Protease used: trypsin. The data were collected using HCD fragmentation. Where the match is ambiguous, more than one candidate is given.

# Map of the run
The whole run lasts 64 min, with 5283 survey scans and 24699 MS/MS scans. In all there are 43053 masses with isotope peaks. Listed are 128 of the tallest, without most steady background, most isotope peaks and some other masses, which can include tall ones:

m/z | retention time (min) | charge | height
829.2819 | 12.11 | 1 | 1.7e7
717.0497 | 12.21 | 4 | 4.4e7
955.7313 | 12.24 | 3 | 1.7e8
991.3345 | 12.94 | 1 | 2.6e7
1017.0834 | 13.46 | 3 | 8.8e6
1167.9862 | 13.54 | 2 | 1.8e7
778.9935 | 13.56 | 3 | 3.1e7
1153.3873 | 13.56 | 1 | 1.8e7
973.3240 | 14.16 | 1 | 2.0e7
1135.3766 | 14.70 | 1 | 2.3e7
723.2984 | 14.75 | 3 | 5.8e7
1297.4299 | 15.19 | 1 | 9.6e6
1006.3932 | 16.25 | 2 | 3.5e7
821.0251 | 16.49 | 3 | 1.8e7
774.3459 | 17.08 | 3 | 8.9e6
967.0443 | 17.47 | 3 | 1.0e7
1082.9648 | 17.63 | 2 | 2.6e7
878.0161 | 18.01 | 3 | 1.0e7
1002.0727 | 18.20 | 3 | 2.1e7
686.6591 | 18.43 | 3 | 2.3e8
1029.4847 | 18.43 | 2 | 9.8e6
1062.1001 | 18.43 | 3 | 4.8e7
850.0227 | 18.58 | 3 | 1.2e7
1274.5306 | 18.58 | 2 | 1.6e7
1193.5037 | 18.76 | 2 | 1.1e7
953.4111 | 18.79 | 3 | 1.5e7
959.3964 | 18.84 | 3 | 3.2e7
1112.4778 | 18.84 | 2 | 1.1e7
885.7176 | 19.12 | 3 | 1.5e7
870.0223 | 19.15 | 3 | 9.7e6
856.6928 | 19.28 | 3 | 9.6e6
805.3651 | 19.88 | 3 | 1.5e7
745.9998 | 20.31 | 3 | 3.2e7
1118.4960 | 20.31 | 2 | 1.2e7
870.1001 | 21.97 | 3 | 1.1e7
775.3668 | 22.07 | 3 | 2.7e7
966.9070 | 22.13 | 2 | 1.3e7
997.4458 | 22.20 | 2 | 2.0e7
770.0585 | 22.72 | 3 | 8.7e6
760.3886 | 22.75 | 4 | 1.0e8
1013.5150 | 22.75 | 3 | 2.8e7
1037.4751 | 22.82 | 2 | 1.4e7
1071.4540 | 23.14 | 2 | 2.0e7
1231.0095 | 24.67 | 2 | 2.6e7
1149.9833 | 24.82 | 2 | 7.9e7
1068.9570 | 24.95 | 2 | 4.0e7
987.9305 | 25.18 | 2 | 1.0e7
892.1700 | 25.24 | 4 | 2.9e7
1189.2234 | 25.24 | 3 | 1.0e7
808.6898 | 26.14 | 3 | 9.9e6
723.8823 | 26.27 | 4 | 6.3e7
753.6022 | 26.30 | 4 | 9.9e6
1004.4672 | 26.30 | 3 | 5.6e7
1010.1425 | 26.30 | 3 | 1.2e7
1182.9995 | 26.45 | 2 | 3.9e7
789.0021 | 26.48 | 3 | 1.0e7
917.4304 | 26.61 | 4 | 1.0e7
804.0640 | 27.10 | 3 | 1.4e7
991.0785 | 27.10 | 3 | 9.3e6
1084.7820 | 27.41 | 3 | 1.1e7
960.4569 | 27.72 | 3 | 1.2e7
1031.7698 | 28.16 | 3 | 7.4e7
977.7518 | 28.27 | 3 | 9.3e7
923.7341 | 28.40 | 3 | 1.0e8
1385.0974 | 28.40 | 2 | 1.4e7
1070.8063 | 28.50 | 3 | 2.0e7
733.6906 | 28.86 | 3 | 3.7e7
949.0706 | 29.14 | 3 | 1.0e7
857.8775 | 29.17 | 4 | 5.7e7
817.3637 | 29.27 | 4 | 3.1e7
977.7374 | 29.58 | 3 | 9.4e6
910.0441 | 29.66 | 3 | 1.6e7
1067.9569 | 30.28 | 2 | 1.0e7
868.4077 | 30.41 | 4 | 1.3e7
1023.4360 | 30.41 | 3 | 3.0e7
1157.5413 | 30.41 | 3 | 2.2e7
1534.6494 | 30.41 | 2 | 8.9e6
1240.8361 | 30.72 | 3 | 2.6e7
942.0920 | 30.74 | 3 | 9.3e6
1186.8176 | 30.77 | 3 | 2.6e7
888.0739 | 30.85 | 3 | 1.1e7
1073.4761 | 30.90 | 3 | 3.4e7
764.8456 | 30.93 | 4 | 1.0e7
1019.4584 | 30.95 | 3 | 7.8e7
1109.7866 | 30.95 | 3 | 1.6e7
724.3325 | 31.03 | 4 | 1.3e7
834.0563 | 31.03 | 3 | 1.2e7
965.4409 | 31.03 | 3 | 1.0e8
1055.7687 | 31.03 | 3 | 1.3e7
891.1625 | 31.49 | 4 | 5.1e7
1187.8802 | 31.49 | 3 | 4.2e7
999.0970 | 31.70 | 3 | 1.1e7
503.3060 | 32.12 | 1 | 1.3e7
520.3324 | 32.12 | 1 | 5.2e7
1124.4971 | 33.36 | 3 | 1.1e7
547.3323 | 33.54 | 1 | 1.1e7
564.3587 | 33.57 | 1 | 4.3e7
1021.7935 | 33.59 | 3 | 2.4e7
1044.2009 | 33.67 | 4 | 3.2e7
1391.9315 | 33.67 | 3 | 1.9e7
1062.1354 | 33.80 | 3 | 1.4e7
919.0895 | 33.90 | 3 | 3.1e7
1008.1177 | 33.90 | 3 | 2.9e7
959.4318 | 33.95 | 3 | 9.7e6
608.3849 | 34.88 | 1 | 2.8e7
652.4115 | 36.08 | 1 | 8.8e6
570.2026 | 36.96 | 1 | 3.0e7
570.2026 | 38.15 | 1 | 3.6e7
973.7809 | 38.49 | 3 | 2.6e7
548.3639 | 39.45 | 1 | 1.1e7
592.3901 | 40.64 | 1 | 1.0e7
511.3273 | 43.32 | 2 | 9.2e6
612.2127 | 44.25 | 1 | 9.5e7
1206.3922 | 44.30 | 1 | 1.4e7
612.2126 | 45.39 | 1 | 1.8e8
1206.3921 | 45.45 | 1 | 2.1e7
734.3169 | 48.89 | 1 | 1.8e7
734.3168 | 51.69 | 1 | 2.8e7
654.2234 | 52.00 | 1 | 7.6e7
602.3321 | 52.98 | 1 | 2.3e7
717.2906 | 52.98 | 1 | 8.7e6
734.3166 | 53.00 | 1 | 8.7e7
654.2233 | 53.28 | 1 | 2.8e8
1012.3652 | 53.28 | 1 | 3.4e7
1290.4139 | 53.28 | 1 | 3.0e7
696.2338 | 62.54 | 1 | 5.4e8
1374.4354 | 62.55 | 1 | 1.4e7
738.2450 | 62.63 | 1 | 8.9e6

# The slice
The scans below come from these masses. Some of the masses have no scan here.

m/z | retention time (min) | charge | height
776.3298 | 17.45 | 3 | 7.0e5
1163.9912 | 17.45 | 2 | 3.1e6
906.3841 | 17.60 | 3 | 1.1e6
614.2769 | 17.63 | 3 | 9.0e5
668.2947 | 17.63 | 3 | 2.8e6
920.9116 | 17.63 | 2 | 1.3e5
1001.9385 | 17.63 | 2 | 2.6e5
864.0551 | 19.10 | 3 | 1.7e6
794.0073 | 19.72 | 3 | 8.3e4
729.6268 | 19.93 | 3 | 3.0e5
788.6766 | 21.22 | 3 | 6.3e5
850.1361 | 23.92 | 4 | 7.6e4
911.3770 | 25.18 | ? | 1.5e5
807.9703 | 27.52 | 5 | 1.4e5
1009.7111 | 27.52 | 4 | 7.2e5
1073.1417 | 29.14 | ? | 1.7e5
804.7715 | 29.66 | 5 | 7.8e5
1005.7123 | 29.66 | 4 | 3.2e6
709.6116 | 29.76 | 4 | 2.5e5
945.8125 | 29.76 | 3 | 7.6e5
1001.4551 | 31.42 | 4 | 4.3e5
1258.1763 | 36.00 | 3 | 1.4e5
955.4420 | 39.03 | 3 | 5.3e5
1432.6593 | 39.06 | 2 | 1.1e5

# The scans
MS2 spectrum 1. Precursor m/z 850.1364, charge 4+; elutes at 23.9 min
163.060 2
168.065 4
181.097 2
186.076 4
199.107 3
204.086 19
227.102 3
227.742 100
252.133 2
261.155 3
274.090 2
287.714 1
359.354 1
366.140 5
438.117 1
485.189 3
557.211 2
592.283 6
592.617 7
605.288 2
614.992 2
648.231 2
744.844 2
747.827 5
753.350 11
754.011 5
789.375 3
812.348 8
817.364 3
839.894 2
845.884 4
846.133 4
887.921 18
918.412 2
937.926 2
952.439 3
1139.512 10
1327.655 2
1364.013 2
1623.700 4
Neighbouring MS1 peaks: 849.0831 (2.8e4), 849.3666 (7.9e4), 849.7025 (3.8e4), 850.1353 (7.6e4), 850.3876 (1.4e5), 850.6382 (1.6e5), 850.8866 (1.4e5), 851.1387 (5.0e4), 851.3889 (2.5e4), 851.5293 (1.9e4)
Fragment matches:
- y3, 261.155
- y6, 605.288
- y8, 817.364
- y9, 918.412
- y15++, 753.350
- y18++, 887.921
- y18+++, 592.283
- y19++, 952.439
- b10, 1139.512
- b13++, 747.827
- b14, 1623.700
- b14++, 812.348
- y15-NH3++, 744.844
- precursor-NH3++++, 845.884
- internal PEEE, 485.189
- internal PSTC[+57.0215]SD, 648.231
- y18+++ isotope, 592.617
- precursor-NH3++++ isotope, 846.133
First choice: LLQHPSTC[+57.0215]SDPEEEPTAPPAGQHTPDTQDGGK (very likely, 90%)

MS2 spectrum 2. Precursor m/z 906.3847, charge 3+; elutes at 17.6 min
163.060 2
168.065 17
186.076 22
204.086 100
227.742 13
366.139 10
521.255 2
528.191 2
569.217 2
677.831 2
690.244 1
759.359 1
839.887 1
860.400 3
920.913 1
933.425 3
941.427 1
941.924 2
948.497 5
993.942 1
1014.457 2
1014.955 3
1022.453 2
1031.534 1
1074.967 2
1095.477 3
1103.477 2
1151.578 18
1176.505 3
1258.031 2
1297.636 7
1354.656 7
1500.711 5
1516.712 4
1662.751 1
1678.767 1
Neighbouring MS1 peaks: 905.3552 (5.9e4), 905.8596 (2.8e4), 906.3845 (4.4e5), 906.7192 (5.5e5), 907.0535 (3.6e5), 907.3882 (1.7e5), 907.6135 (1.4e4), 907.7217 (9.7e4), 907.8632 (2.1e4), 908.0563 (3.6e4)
Fragment matches: nothing assigned
First choice: not identified

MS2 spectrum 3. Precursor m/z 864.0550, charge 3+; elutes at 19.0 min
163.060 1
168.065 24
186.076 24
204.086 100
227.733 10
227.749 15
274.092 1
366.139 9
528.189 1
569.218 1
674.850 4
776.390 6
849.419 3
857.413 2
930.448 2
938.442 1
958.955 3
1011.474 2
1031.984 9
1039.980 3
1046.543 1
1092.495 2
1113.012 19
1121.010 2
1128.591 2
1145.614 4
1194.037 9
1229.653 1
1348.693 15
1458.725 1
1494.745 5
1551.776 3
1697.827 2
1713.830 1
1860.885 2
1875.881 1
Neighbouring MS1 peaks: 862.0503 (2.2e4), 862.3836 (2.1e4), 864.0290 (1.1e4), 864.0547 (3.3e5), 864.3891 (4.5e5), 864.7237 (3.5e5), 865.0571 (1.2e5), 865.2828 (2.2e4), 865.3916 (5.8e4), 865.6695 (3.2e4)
Fragment matches: nothing assigned
First choice: unassigned

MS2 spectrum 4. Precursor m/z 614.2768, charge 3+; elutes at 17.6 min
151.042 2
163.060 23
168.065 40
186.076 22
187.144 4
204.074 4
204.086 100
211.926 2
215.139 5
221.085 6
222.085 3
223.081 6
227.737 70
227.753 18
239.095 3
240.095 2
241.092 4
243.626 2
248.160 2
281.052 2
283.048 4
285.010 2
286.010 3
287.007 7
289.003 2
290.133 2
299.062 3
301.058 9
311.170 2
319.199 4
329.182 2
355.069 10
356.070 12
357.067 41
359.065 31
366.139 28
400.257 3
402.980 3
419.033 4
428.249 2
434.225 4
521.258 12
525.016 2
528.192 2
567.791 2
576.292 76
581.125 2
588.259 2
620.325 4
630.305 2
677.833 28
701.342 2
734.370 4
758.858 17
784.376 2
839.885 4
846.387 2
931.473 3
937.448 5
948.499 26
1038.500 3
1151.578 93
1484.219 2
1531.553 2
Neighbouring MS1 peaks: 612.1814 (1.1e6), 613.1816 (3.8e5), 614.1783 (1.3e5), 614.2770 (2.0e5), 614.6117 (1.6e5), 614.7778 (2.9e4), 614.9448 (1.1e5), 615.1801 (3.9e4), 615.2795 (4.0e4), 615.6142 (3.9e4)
Fragment matches:
- y2, 248.160
- y3, 319.199
- y4, 434.225
- y5, 521.258
- y6, 620.325
- y7, 734.370
- b2, 215.139
- b3, 329.182
- b4, 428.249
- b6, 630.305
- b7, 701.342
- b3-H2O, 311.170
- b8-H2O, 784.376
- a2, 187.144
- a4, 400.257
- HexNAc-2H2O oxonium, 168.065
- HexNAc-H2O oxonium, 186.076
- HexNAc oxonium, 204.086
- HexHexNAc oxonium, 366.139
- Hex2HexNAc oxonium, 528.192
- Y1++, 576.292
- Y2++, 677.833
- Y3++, 758.858
- Y4++, 839.885
- Y0, 948.499
- Y1, 1151.578
First choice: ITN[+892.3172]VSDATK (very likely, 90%)

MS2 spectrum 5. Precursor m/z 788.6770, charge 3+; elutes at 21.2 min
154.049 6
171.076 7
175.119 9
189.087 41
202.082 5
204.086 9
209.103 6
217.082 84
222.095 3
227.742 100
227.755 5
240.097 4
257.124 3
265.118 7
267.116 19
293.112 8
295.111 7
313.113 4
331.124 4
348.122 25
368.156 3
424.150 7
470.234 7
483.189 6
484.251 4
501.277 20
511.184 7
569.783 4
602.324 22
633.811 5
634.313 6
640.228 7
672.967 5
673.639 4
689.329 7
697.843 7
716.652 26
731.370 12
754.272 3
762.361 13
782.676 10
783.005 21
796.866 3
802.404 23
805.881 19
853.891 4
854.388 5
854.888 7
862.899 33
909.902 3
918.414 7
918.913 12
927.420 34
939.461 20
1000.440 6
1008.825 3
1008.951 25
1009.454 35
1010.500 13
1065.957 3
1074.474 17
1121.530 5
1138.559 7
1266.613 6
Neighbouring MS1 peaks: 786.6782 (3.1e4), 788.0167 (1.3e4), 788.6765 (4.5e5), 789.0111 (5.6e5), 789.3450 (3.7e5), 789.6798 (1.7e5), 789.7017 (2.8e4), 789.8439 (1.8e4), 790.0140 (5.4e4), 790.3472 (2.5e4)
Fragment matches:
- y1, 175.119
- y4, 501.277
- y5, 602.324
- y6, 731.370
- y7, 802.404
- y8, 939.461
- y8++, 470.234
- y9, 1010.500
- y10, 1138.559
- y10++, 569.783
- y11, 1266.613
- y11++, 633.811
- y12++, 697.843
- y13++, 762.361
- y14++, 805.881
- y15++, 862.899
- y16++, 927.420
- y17++, 1008.951
- y17+++, 672.967
- y18++, 1074.474
- y18+++, 716.652
- b2, 217.082
- b3, 348.122
- b4, 511.184
- b5, 640.228
- b6, 754.272
- y4-NH3, 484.251
- y10-NH3, 1121.530
- y12-NH3++, 689.329
- y14-H2O++, 796.866
- y15-H2O++, 853.891
- y15-NH3++, 854.388
- y16-H2O++, 918.414
- y16-NH3++, 918.913
- y17-NH3++, 1000.440
- y18-NH3++, 1065.957
- a2, 189.087
- a4, 483.189
- precursor-H2O+++, 782.676
- precursor-NH3+++, 783.005
- internal NS, 202.082
- internal AH, 209.103
- internal QQ, 257.124
- internal YE-CO, 265.118
- internal MY-CO, 267.116
- internal YE, 293.112
- internal MY, 295.111
- internal ENS-H2O, 313.113
- internal ENS, 331.124
- internal EMY, 424.150
- y11++ isotope, 634.313
- y15-NH3++ isotope, 854.888
- y17++ isotope, 1009.454
First choice: SEMYENSEQQQAHAETPTQR (near certain, 99%)

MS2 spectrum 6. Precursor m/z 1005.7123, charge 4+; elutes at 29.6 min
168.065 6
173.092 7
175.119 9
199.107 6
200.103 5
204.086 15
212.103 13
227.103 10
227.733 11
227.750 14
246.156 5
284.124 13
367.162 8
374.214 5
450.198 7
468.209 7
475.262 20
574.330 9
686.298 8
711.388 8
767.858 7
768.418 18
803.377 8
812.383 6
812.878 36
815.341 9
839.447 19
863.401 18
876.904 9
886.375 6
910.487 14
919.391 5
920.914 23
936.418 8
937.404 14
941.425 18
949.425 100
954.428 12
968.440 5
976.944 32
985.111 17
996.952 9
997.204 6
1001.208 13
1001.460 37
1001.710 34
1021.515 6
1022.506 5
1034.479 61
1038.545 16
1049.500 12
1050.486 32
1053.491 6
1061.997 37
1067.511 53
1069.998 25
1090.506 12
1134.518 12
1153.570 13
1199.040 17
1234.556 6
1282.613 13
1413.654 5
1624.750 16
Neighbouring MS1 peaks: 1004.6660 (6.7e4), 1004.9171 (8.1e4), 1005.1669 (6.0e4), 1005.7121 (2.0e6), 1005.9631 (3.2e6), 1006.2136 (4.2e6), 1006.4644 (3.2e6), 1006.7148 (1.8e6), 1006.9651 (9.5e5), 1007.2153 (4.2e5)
Fragment matches:
- y1, 175.119
- y2, 246.156
- y3, 374.214
- y4, 475.262
- y5, 574.330
- y6, 711.388
- y8, 839.447
- y9, 910.487
- y10, 1038.545
- y11, 1153.570
- y12, 1282.613
- y13, 1413.654
- y15, 1624.750
- y15++, 812.878
- y16++, 863.401
- y17++, 920.914
- y18++, 949.425
- y20++, 1034.479
- y21++, 1069.998
- y22++, 1134.518
- y23++, 1199.040
- y24++, 1234.556
- y29+++, 985.111
- b2, 200.103
- b9, 954.428
- b10, 1067.511
- b16++, 812.383
- b17++, 876.904
- b18++, 941.425
- b19++, 976.944
- b21++, 1061.997
- b22++, 1090.506
- y10-NH3, 1021.515
- b3-NH3, 284.124
- b9-H2O, 936.418
- b9-NH3, 937.404
- b10-H2O, 1049.500
- b10-NH3, 1050.486
- b15-H2O++, 767.858
- b16-H2O++, 803.377
- b19-NH3++, 968.440
- b21-NH3++, 1053.491
- precursor-H2O++++, 1001.208
- precursor-NH3++++, 1001.460
- internal AT, 173.092
- internal TP, 199.107
- internal PN, 212.103
- internal PE, 227.103
- precursor-NH3++++ isotope, 1001.710
First choice: QATAQSHTEIPEGTTAEEAGIGDTPNMEDQAAGHVTQAR (near certain, 99%)

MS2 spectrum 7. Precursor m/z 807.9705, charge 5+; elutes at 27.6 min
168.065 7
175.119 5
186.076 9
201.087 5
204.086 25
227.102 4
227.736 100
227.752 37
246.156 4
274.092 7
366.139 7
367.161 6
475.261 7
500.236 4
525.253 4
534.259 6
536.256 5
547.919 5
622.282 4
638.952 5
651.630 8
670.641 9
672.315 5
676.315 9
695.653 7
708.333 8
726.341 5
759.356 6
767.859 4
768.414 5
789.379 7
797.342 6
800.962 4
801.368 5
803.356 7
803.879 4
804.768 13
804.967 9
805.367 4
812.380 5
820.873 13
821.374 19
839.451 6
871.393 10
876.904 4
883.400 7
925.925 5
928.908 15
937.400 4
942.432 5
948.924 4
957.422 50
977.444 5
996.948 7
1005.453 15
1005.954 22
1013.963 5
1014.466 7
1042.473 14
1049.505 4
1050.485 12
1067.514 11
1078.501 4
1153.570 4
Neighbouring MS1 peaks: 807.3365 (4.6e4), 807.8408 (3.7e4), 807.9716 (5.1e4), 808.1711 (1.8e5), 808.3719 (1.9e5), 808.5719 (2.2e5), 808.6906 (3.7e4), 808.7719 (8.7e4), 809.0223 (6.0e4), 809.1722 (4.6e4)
Against scan 6, this peptide measures about 16.00 Da heavier. The peaks in common include scan 6's b10, b16++, b17++, y1, y2, y4, y8 and y11. Shifted by that mass, divided by the ion's charge: scan 6's y15++ to 820.873, y16++ to 871.393, y17++ to 928.908, y18++ to 957.422, y20++ to 1042.473.
Fragment matches:
- y1, 175.119
- y2, 246.156
- y4, 475.261
- y7, 768.414
- y8, 839.451
- y11, 1153.570
- y15++, 820.873
- y16++, 871.393
- y17++, 928.908
- y18++, 957.422
- y19++, 1013.963
- y19+++, 676.315
- y20++, 1042.473
- b10, 1067.514
- b10++, 534.259
- b14++, 726.341
- b16++, 812.380
- b17++, 876.904
- b20++, 1005.453
- b9-NH3, 937.400
- b10-H2O, 1049.505
- b10-NH3, 1050.485
- b10-H2O++, 525.253
- b15-H2O++, 767.859
- b20-NH3++, 996.948
- y15++ isotope, 821.374
- b20++ isotope, 1005.954
- y19++ isotope, 1014.466
First choice: QATAQSHTEIPEGTTAEEAGIGDTPNM[+15.9949]EDQAAGHVTQAR (very likely, 90%)

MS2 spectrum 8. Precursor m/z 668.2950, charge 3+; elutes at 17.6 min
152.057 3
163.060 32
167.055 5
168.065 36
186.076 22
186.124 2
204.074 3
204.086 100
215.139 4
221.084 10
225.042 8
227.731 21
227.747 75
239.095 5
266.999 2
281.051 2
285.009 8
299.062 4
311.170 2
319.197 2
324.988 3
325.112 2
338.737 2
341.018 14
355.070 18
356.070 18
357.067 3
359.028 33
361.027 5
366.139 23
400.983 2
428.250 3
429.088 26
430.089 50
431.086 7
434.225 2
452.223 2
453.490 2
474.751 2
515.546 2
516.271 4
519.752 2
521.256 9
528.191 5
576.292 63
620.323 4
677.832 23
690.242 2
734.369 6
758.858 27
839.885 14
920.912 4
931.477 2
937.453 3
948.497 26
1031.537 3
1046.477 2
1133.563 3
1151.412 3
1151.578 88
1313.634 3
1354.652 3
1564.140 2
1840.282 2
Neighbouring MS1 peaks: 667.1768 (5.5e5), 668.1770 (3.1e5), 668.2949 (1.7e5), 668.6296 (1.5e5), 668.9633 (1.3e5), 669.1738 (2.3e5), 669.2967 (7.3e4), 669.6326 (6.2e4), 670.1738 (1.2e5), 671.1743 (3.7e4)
Fragment matches:
- y3, 319.197
- y4, 434.225
- y5, 521.256
- y6, 620.323
- y7, 734.369
- b2, 215.139
- b4, 428.250
- b3-H2O, 311.170
- HexNAc-2H2O oxonium, 168.065
- HexNAc-H2O oxonium, 186.076
- HexNAc oxonium, 204.086
- HexHexNAc oxonium, 366.139
- Y2+++, 452.223
- Y0++, 474.751
- Hex2HexNAc oxonium, 528.191
- Y1++, 576.292
- Y2++, 677.832
- Y3++, 758.858
- Y4++, 839.885
- Y5++, 920.912
- Y0, 948.497
- Y1, 1151.578
- Y2, 1354.652
First choice: ITN[+1054.3700]VSDATK (very likely, 90%)

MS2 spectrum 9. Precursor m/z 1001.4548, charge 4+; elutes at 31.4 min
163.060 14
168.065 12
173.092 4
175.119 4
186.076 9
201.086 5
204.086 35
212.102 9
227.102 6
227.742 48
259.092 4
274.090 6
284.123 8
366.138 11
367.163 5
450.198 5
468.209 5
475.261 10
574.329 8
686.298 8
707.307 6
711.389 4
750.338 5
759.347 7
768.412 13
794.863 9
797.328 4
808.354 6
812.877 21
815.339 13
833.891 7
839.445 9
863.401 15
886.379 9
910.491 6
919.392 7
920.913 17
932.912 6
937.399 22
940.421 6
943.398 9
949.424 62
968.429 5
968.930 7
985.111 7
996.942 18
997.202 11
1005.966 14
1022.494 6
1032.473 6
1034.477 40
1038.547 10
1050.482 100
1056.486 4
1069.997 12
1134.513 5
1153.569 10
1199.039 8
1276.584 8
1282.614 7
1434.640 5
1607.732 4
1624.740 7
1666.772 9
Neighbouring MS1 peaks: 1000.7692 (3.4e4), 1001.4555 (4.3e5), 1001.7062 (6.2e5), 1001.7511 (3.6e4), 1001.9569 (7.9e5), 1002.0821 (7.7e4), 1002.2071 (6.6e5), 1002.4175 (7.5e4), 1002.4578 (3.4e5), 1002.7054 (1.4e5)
Relative to scan 6, this peptide measures about 17.03 Da lighter. The peaks in common include that scan's y16++, y17++, y18++, y20++, y21++, y22++, y23++ and y29+++. Shifted by that mass, divided by the ion's charge: that scan's b9 to 937.399, b10 to 1050.482, b18++ to 932.912, b19++ to 968.429.
Fragment matches:
- y1, 175.119
- y4, 475.261
- y5, 574.329
- y6, 711.389
- y7, 768.412
- y8, 839.445
- y9, 910.491
- y10, 1038.547
- y11, 1153.569
- y12, 1282.614
- y15, 1624.740
- y15++, 812.877
- y16++, 863.401
- y17++, 920.913
- y18++, 949.424
- y19++, 1005.966
- y20++, 1034.477
- y21++, 1069.997
- y22++, 1134.513
- y23++, 1199.039
- y29+++, 985.111
- b3, 284.123
- b7, 707.307
- b8, 808.354
- b9, 937.399
- b10, 1050.482
- b12, 1276.584
- b14, 1434.640
- b18++, 932.912
- b19++, 968.429
- b20++, 996.942
- y15-NH3, 1607.732
- y18-H2O++, 940.421
- b9-H2O, 919.392
- b10-H2O, 1032.473
- b15-H2O++, 759.347
- b16-H2O++, 794.863
- a10, 1022.494
- precursor-NH3++++, 997.202
- internal AT, 173.092
- internal AE, 201.086
- internal PN, 212.102
- internal PE, 227.102
- internal EE, 259.092
- b19++ isotope, 968.930
First choice: [-17.0265]-QATAQSHTEIPEGTTAEEAGIGDTPNMEDQAAGHVTQAR (near certain, 99%)

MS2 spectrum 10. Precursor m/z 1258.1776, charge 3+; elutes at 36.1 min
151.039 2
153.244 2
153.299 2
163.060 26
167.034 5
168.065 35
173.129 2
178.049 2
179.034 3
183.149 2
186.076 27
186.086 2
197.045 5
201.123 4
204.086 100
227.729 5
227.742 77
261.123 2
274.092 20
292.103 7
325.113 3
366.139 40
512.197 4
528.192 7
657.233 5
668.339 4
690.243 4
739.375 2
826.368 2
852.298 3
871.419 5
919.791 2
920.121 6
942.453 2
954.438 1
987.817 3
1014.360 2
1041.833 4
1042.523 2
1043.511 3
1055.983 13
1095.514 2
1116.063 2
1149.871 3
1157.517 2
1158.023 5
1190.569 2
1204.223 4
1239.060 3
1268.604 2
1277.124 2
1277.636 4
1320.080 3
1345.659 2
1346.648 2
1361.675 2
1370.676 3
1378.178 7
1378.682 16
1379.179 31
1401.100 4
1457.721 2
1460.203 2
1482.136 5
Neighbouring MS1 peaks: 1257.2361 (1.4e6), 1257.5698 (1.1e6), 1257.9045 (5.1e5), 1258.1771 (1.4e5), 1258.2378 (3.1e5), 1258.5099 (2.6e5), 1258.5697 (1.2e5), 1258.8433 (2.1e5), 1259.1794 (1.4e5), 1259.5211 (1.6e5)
Fragment matches:
- y5, 668.339
- y6, 739.375
- b2, 201.123
- y11-H2O, 1345.659
- y11-NH3, 1346.648
- a2, 173.129
- HexNAc-2H2O oxonium, 168.065
- HexNAc-H2O oxonium, 186.076
- HexNAc oxonium, 204.086
- HexHexNAc oxonium, 366.139
- Hex2HexNAc oxonium, 528.192
- Y0++, 954.438
- Y1++, 1055.983
- Y2++, 1157.517
- internal PY, 261.123
- Y2++ isotope, 1158.023
First choice: SLDNDNYVFTAPYFNK, glycosylated (about 1865 Da of glycan, composition uncertain) (very likely, 90%)

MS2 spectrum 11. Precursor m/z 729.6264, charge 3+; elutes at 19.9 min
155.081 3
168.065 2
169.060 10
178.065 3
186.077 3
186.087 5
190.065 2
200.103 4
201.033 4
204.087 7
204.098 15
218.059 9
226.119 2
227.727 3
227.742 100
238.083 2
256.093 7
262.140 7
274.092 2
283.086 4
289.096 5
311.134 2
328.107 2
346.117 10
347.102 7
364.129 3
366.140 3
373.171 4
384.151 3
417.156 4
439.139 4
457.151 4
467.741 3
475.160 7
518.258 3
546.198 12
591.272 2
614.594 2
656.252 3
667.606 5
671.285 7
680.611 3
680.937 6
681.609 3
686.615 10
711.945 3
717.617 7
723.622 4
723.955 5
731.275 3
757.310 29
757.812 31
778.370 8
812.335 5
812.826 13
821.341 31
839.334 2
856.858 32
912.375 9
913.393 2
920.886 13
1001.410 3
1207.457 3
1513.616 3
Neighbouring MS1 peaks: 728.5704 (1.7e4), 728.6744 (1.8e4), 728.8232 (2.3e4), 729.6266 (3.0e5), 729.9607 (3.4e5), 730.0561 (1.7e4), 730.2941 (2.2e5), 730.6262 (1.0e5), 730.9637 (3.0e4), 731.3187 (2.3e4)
Fragment matches:
- y2, 262.140
- y5, 518.258
- y7, 778.370
- y8++, 467.741
- y10++, 591.272
- y11++, 671.285
- y13, 1513.616
- y13++, 757.310
- y14++, 821.341
- y15++, 856.858
- y16++, 920.886
- y17+++, 667.606
- y18+++, 686.615
- b3, 347.102
- b4, 475.160
- b5, 546.198
- b7, 731.275
- y3-NH3, 373.171
- y14-H2O++, 812.335
- y14-NH3++, 812.826
- y16-NH3++, 912.375
- b2-H2O, 169.060
- b4-H2O, 457.151
- b6-H2O, 656.252
- precursor-H2O+++, 723.622
- precursor-NH3+++, 723.955
- internal QG, 186.087
- internal GC[+57.0215]-CO, 190.065
- internal QA, 200.103
- internal GC[+57.0215], 218.059
- internal C[+57.0215]Q, 289.096
- internal GC[+57.0215]Q, 346.117
- internal GC[+57.0215]QA, 417.156
- y13++ isotope, 757.812
First choice: [+42.0106]-SGC[+57.0215]QAQGDC[+57.0215]C[+57.0215]SRPYGAQDK (near certain, 99%)

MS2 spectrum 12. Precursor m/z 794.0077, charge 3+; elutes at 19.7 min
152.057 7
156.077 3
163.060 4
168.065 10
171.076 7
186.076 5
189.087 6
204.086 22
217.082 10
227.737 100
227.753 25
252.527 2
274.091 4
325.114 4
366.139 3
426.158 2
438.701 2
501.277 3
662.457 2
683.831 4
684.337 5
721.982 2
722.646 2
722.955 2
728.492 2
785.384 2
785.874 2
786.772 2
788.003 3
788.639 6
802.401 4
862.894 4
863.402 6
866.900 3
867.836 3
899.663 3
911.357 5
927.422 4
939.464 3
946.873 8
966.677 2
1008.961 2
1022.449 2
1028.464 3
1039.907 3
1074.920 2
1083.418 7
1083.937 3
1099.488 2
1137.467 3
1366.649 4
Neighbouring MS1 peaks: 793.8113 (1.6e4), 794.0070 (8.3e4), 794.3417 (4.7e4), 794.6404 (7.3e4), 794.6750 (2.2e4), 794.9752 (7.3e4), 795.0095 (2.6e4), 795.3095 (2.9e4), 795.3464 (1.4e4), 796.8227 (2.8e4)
Relative to scan 5, this peptide measures about 15.99 Da heavier. Recurring here: scan 5's b2, y4, y7, y8, y15++, y16++ and y17++. Shifted by that mass, divided by the ion's charge: scan 5's y18+++ to 721.982.
Fragment matches:
- y4, 501.277
- y7, 802.401
- y8, 939.464
- y15++, 862.894
- y16++, 927.422
- y17++, 1008.961
- y18+++, 721.982
- b2, 217.082
- y7-NH3, 785.384
- a2, 189.087
- precursor-H2O+++, 788.003
- y15++ isotope, 863.402
First choice: SEM[+15.9949]YENSEQQQAHAETPTQR (very likely, 90%)

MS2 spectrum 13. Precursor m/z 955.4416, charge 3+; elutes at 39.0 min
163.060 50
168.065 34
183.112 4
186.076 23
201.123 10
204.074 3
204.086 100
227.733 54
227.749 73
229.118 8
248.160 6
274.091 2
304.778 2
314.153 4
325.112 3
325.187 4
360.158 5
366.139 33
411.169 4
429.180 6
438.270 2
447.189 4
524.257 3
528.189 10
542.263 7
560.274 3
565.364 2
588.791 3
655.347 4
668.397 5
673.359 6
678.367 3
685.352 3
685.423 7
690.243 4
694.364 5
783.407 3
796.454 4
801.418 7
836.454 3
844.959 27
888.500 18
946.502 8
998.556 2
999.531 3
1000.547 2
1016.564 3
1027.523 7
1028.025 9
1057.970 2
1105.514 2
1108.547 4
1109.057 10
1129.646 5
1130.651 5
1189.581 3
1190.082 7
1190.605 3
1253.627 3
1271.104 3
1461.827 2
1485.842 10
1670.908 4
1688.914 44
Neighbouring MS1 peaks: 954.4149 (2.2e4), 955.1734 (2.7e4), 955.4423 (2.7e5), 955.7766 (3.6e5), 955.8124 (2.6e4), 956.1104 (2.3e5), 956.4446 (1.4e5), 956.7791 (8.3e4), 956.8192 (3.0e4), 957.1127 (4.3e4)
Fragment matches:
- y2, 248.160
- y6, 685.423
- b2, 229.118
- b3, 360.158
- b4, 447.189
- b5, 560.274
- b6, 673.359
- b7, 801.418
- y6-NH3, 668.397
- y7-NH3, 796.454
- b4-H2O, 429.180
- b5-H2O, 542.263
- b6-H2O, 655.347
- b7-H2O, 783.407
- a2, 201.123
- HexNAc-2H2O oxonium, 168.065
- HexNAc-H2O oxonium, 186.076
- HexNAc oxonium, 204.086
- HexHexNAc oxonium, 366.139
- Hex2HexNAc oxonium, 528.189
- Y3+++, 685.352
- Y1++, 844.959
- Y2++, 946.502
- Y3++, 1027.523
- Y4++, 1108.547
- Y5++, 1189.581
- Y0, 1485.842
- Y1, 1688.914
- internal PLN, 325.187
- internal PLNI, 438.270
- Y3++ isotope, 1028.025
- Y4++ isotope, 1109.057
- Y5++ isotope, 1190.082
First choice: EVMSLLQPLN[+1378.4757]ITK (very likely, 90%)

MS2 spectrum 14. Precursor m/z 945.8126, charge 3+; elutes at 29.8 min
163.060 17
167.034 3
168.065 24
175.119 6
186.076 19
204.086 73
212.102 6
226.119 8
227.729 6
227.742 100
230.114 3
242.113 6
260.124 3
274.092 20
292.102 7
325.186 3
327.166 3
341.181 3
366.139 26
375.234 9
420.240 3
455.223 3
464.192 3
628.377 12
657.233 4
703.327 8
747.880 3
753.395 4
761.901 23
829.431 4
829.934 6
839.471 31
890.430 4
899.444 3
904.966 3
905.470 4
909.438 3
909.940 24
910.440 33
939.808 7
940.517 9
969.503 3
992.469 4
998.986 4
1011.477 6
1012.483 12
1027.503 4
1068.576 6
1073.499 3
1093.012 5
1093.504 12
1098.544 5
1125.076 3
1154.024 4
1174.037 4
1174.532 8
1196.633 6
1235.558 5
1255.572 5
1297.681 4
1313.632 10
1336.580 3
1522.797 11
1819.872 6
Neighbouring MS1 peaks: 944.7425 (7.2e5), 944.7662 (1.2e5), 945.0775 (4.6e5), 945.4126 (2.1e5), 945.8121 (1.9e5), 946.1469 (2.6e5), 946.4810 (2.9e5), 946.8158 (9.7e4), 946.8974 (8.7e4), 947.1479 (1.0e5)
Fragment matches:
- y1, 175.119
- y3, 375.234
- y6, 628.377
- y8, 839.471
- y8++, 420.240
- y9, 940.517
- y10, 1068.576
- y11, 1196.633
- y12, 1297.681
- y14, 1522.797
- y14++, 761.901
- y17++, 904.966
- b3, 260.124
- b7, 703.327
- b9, 899.444
- b10, 1027.503
- b11, 1098.544
- b13, 1313.632
- b3-H2O, 242.113
- b4-H2O, 341.181
- precursor-H2O+++, 939.808
- internal PVQ, 325.186
- internal PQT, 327.166
- internal QPQT, 455.223
- y17++ isotope, 905.470
First choice: TGTVTQDPVQASQPQTQQTPNPGVSLR (near certain, 99%)

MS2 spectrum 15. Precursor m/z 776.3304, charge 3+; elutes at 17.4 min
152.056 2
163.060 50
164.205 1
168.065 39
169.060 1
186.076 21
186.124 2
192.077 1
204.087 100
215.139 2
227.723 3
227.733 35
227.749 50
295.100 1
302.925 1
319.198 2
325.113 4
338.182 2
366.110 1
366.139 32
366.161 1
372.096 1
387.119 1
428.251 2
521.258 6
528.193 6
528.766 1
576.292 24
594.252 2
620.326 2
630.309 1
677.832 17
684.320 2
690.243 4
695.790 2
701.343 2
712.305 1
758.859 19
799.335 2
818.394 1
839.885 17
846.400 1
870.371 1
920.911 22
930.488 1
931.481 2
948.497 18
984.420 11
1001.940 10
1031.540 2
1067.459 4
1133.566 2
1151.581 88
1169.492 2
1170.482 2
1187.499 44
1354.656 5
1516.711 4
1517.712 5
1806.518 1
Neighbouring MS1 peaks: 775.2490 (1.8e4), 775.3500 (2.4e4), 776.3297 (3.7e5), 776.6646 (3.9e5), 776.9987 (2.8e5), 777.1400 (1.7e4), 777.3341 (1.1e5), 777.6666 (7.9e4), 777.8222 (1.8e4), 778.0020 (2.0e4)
Fragment matches:
- y3, 319.198
- y5, 521.258
- y6, 620.326
- b2, 215.139
- b4, 428.251
- b6, 630.309
- b7, 701.343
- y8-NH3, 818.394
- b7-NH3, 684.320
- HexNAc-2H2O oxonium, 168.065
- HexNAc-H2O oxonium, 186.076
- HexNAc oxonium, 204.087
- HexHexNAc oxonium, 366.139
- Hex2HexNAc oxonium, 528.193
- Y1++, 576.292
- Y2++, 677.832
- Y3++, 758.859
- Y4++, 839.885
- Y5++, 920.911
- Y0, 948.497
- Y1, 1151.581
- Y2, 1354.656
- Y3, 1516.711
- Y3 isotope, 1517.712
First choice: ITN[+1378.4757]VSDATK (very likely, 90%)

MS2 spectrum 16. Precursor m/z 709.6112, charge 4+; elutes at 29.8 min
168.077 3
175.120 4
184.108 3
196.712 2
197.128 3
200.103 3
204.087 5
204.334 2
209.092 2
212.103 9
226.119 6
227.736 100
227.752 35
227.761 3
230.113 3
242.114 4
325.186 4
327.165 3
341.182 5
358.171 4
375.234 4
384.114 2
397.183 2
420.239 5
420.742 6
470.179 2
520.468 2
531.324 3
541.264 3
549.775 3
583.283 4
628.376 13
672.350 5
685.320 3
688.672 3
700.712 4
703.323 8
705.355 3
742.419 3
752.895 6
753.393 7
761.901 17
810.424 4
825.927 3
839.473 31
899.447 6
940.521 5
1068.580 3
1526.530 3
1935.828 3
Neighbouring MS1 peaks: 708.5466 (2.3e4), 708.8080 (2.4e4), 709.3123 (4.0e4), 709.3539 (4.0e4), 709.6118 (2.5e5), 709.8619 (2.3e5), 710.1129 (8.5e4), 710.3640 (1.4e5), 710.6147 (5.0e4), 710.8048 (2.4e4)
Same neutral mass as scan 14, at another charge and at about the same time. Shared peaks include that scan's y1, y3, y6, y8, y8++, y9, y10 and y14++.
Fragment matches:
- y1, 175.120
- y3, 375.234
- y5, 531.324
- y6, 628.376
- y7, 742.419
- y8, 839.473
- y8++, 420.239
- y9, 940.521
- y10, 1068.580
- y14++, 761.901
- y15++, 825.927
- b7, 703.323
- b9, 899.447
- y14-H2O++, 752.895
- y14-NH3++, 753.393
- b3-H2O, 242.114
- b4-H2O, 341.182
- b7-H2O, 685.320
- precursor-NH3++++, 705.355
- internal PVQ, 325.186
- internal PQT, 327.165
- internal QTQ, 358.171
- internal PQTQQ, 583.283
- y8++ isotope, 420.742
First choice: TGTVTQDPVQASQPQTQQTPNPGVSLR (very likely, 90%)

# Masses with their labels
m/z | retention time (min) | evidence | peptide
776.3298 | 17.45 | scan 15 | ITN[+1378.4757]VSDATK
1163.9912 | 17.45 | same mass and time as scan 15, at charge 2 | ITN[+1378.4757]VSDATK
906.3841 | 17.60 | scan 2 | not assigned
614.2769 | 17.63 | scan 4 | ITN[+892.3172]VSDATK
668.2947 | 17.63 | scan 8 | ITN[+1054.3700]VSDATK
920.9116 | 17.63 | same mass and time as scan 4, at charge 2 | ITN[+892.3172]VSDATK
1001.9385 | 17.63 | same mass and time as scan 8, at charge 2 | ITN[+1054.3700]VSDATK
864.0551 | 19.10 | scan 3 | not assigned
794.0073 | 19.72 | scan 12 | SEM[+15.9949]YENSEQQQAHAETPTQR
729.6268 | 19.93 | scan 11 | [+42.0106]-SGC[+57.0215]QAQGDC[+57.0215]C[+57.0215]SRPYGAQDK
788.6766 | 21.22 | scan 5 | SEMYENSEQQQAHAETPTQR
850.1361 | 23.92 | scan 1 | LLQHPSTC[+57.0215]SDPEEEPTAPPAGQHTPDTQDGGK
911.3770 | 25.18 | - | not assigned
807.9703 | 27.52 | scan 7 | QATAQSHTEIPEGTTAEEAGIGDTPNM[+15.9949]EDQAAGHVTQAR
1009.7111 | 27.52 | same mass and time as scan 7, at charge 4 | QATAQSHTEIPEGTTAEEAGIGDTPNM[+15.9949]EDQAAGHVTQAR
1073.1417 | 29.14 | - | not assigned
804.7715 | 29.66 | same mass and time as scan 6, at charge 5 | QATAQSHTEIPEGTTAEEAGIGDTPNMEDQAAGHVTQAR
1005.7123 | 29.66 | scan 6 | QATAQSHTEIPEGTTAEEAGIGDTPNMEDQAAGHVTQAR
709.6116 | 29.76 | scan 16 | TGTVTQDPVQASQPQTQQTPNPGVSLR
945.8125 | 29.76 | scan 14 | TGTVTQDPVQASQPQTQQTPNPGVSLR
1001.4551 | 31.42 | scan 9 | [-17.0265]-QATAQSHTEIPEGTTAEEAGIGDTPNMEDQAAGHVTQAR
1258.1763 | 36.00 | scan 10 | SLDNDNYVFTAPYFNK plus an N-glycan near 1865 Da; its composition is open
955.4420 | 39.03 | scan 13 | EVMSLLQPLN[+1378.4757]ITK
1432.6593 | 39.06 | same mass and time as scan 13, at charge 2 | EVMSLLQPLN[+1378.4757]ITK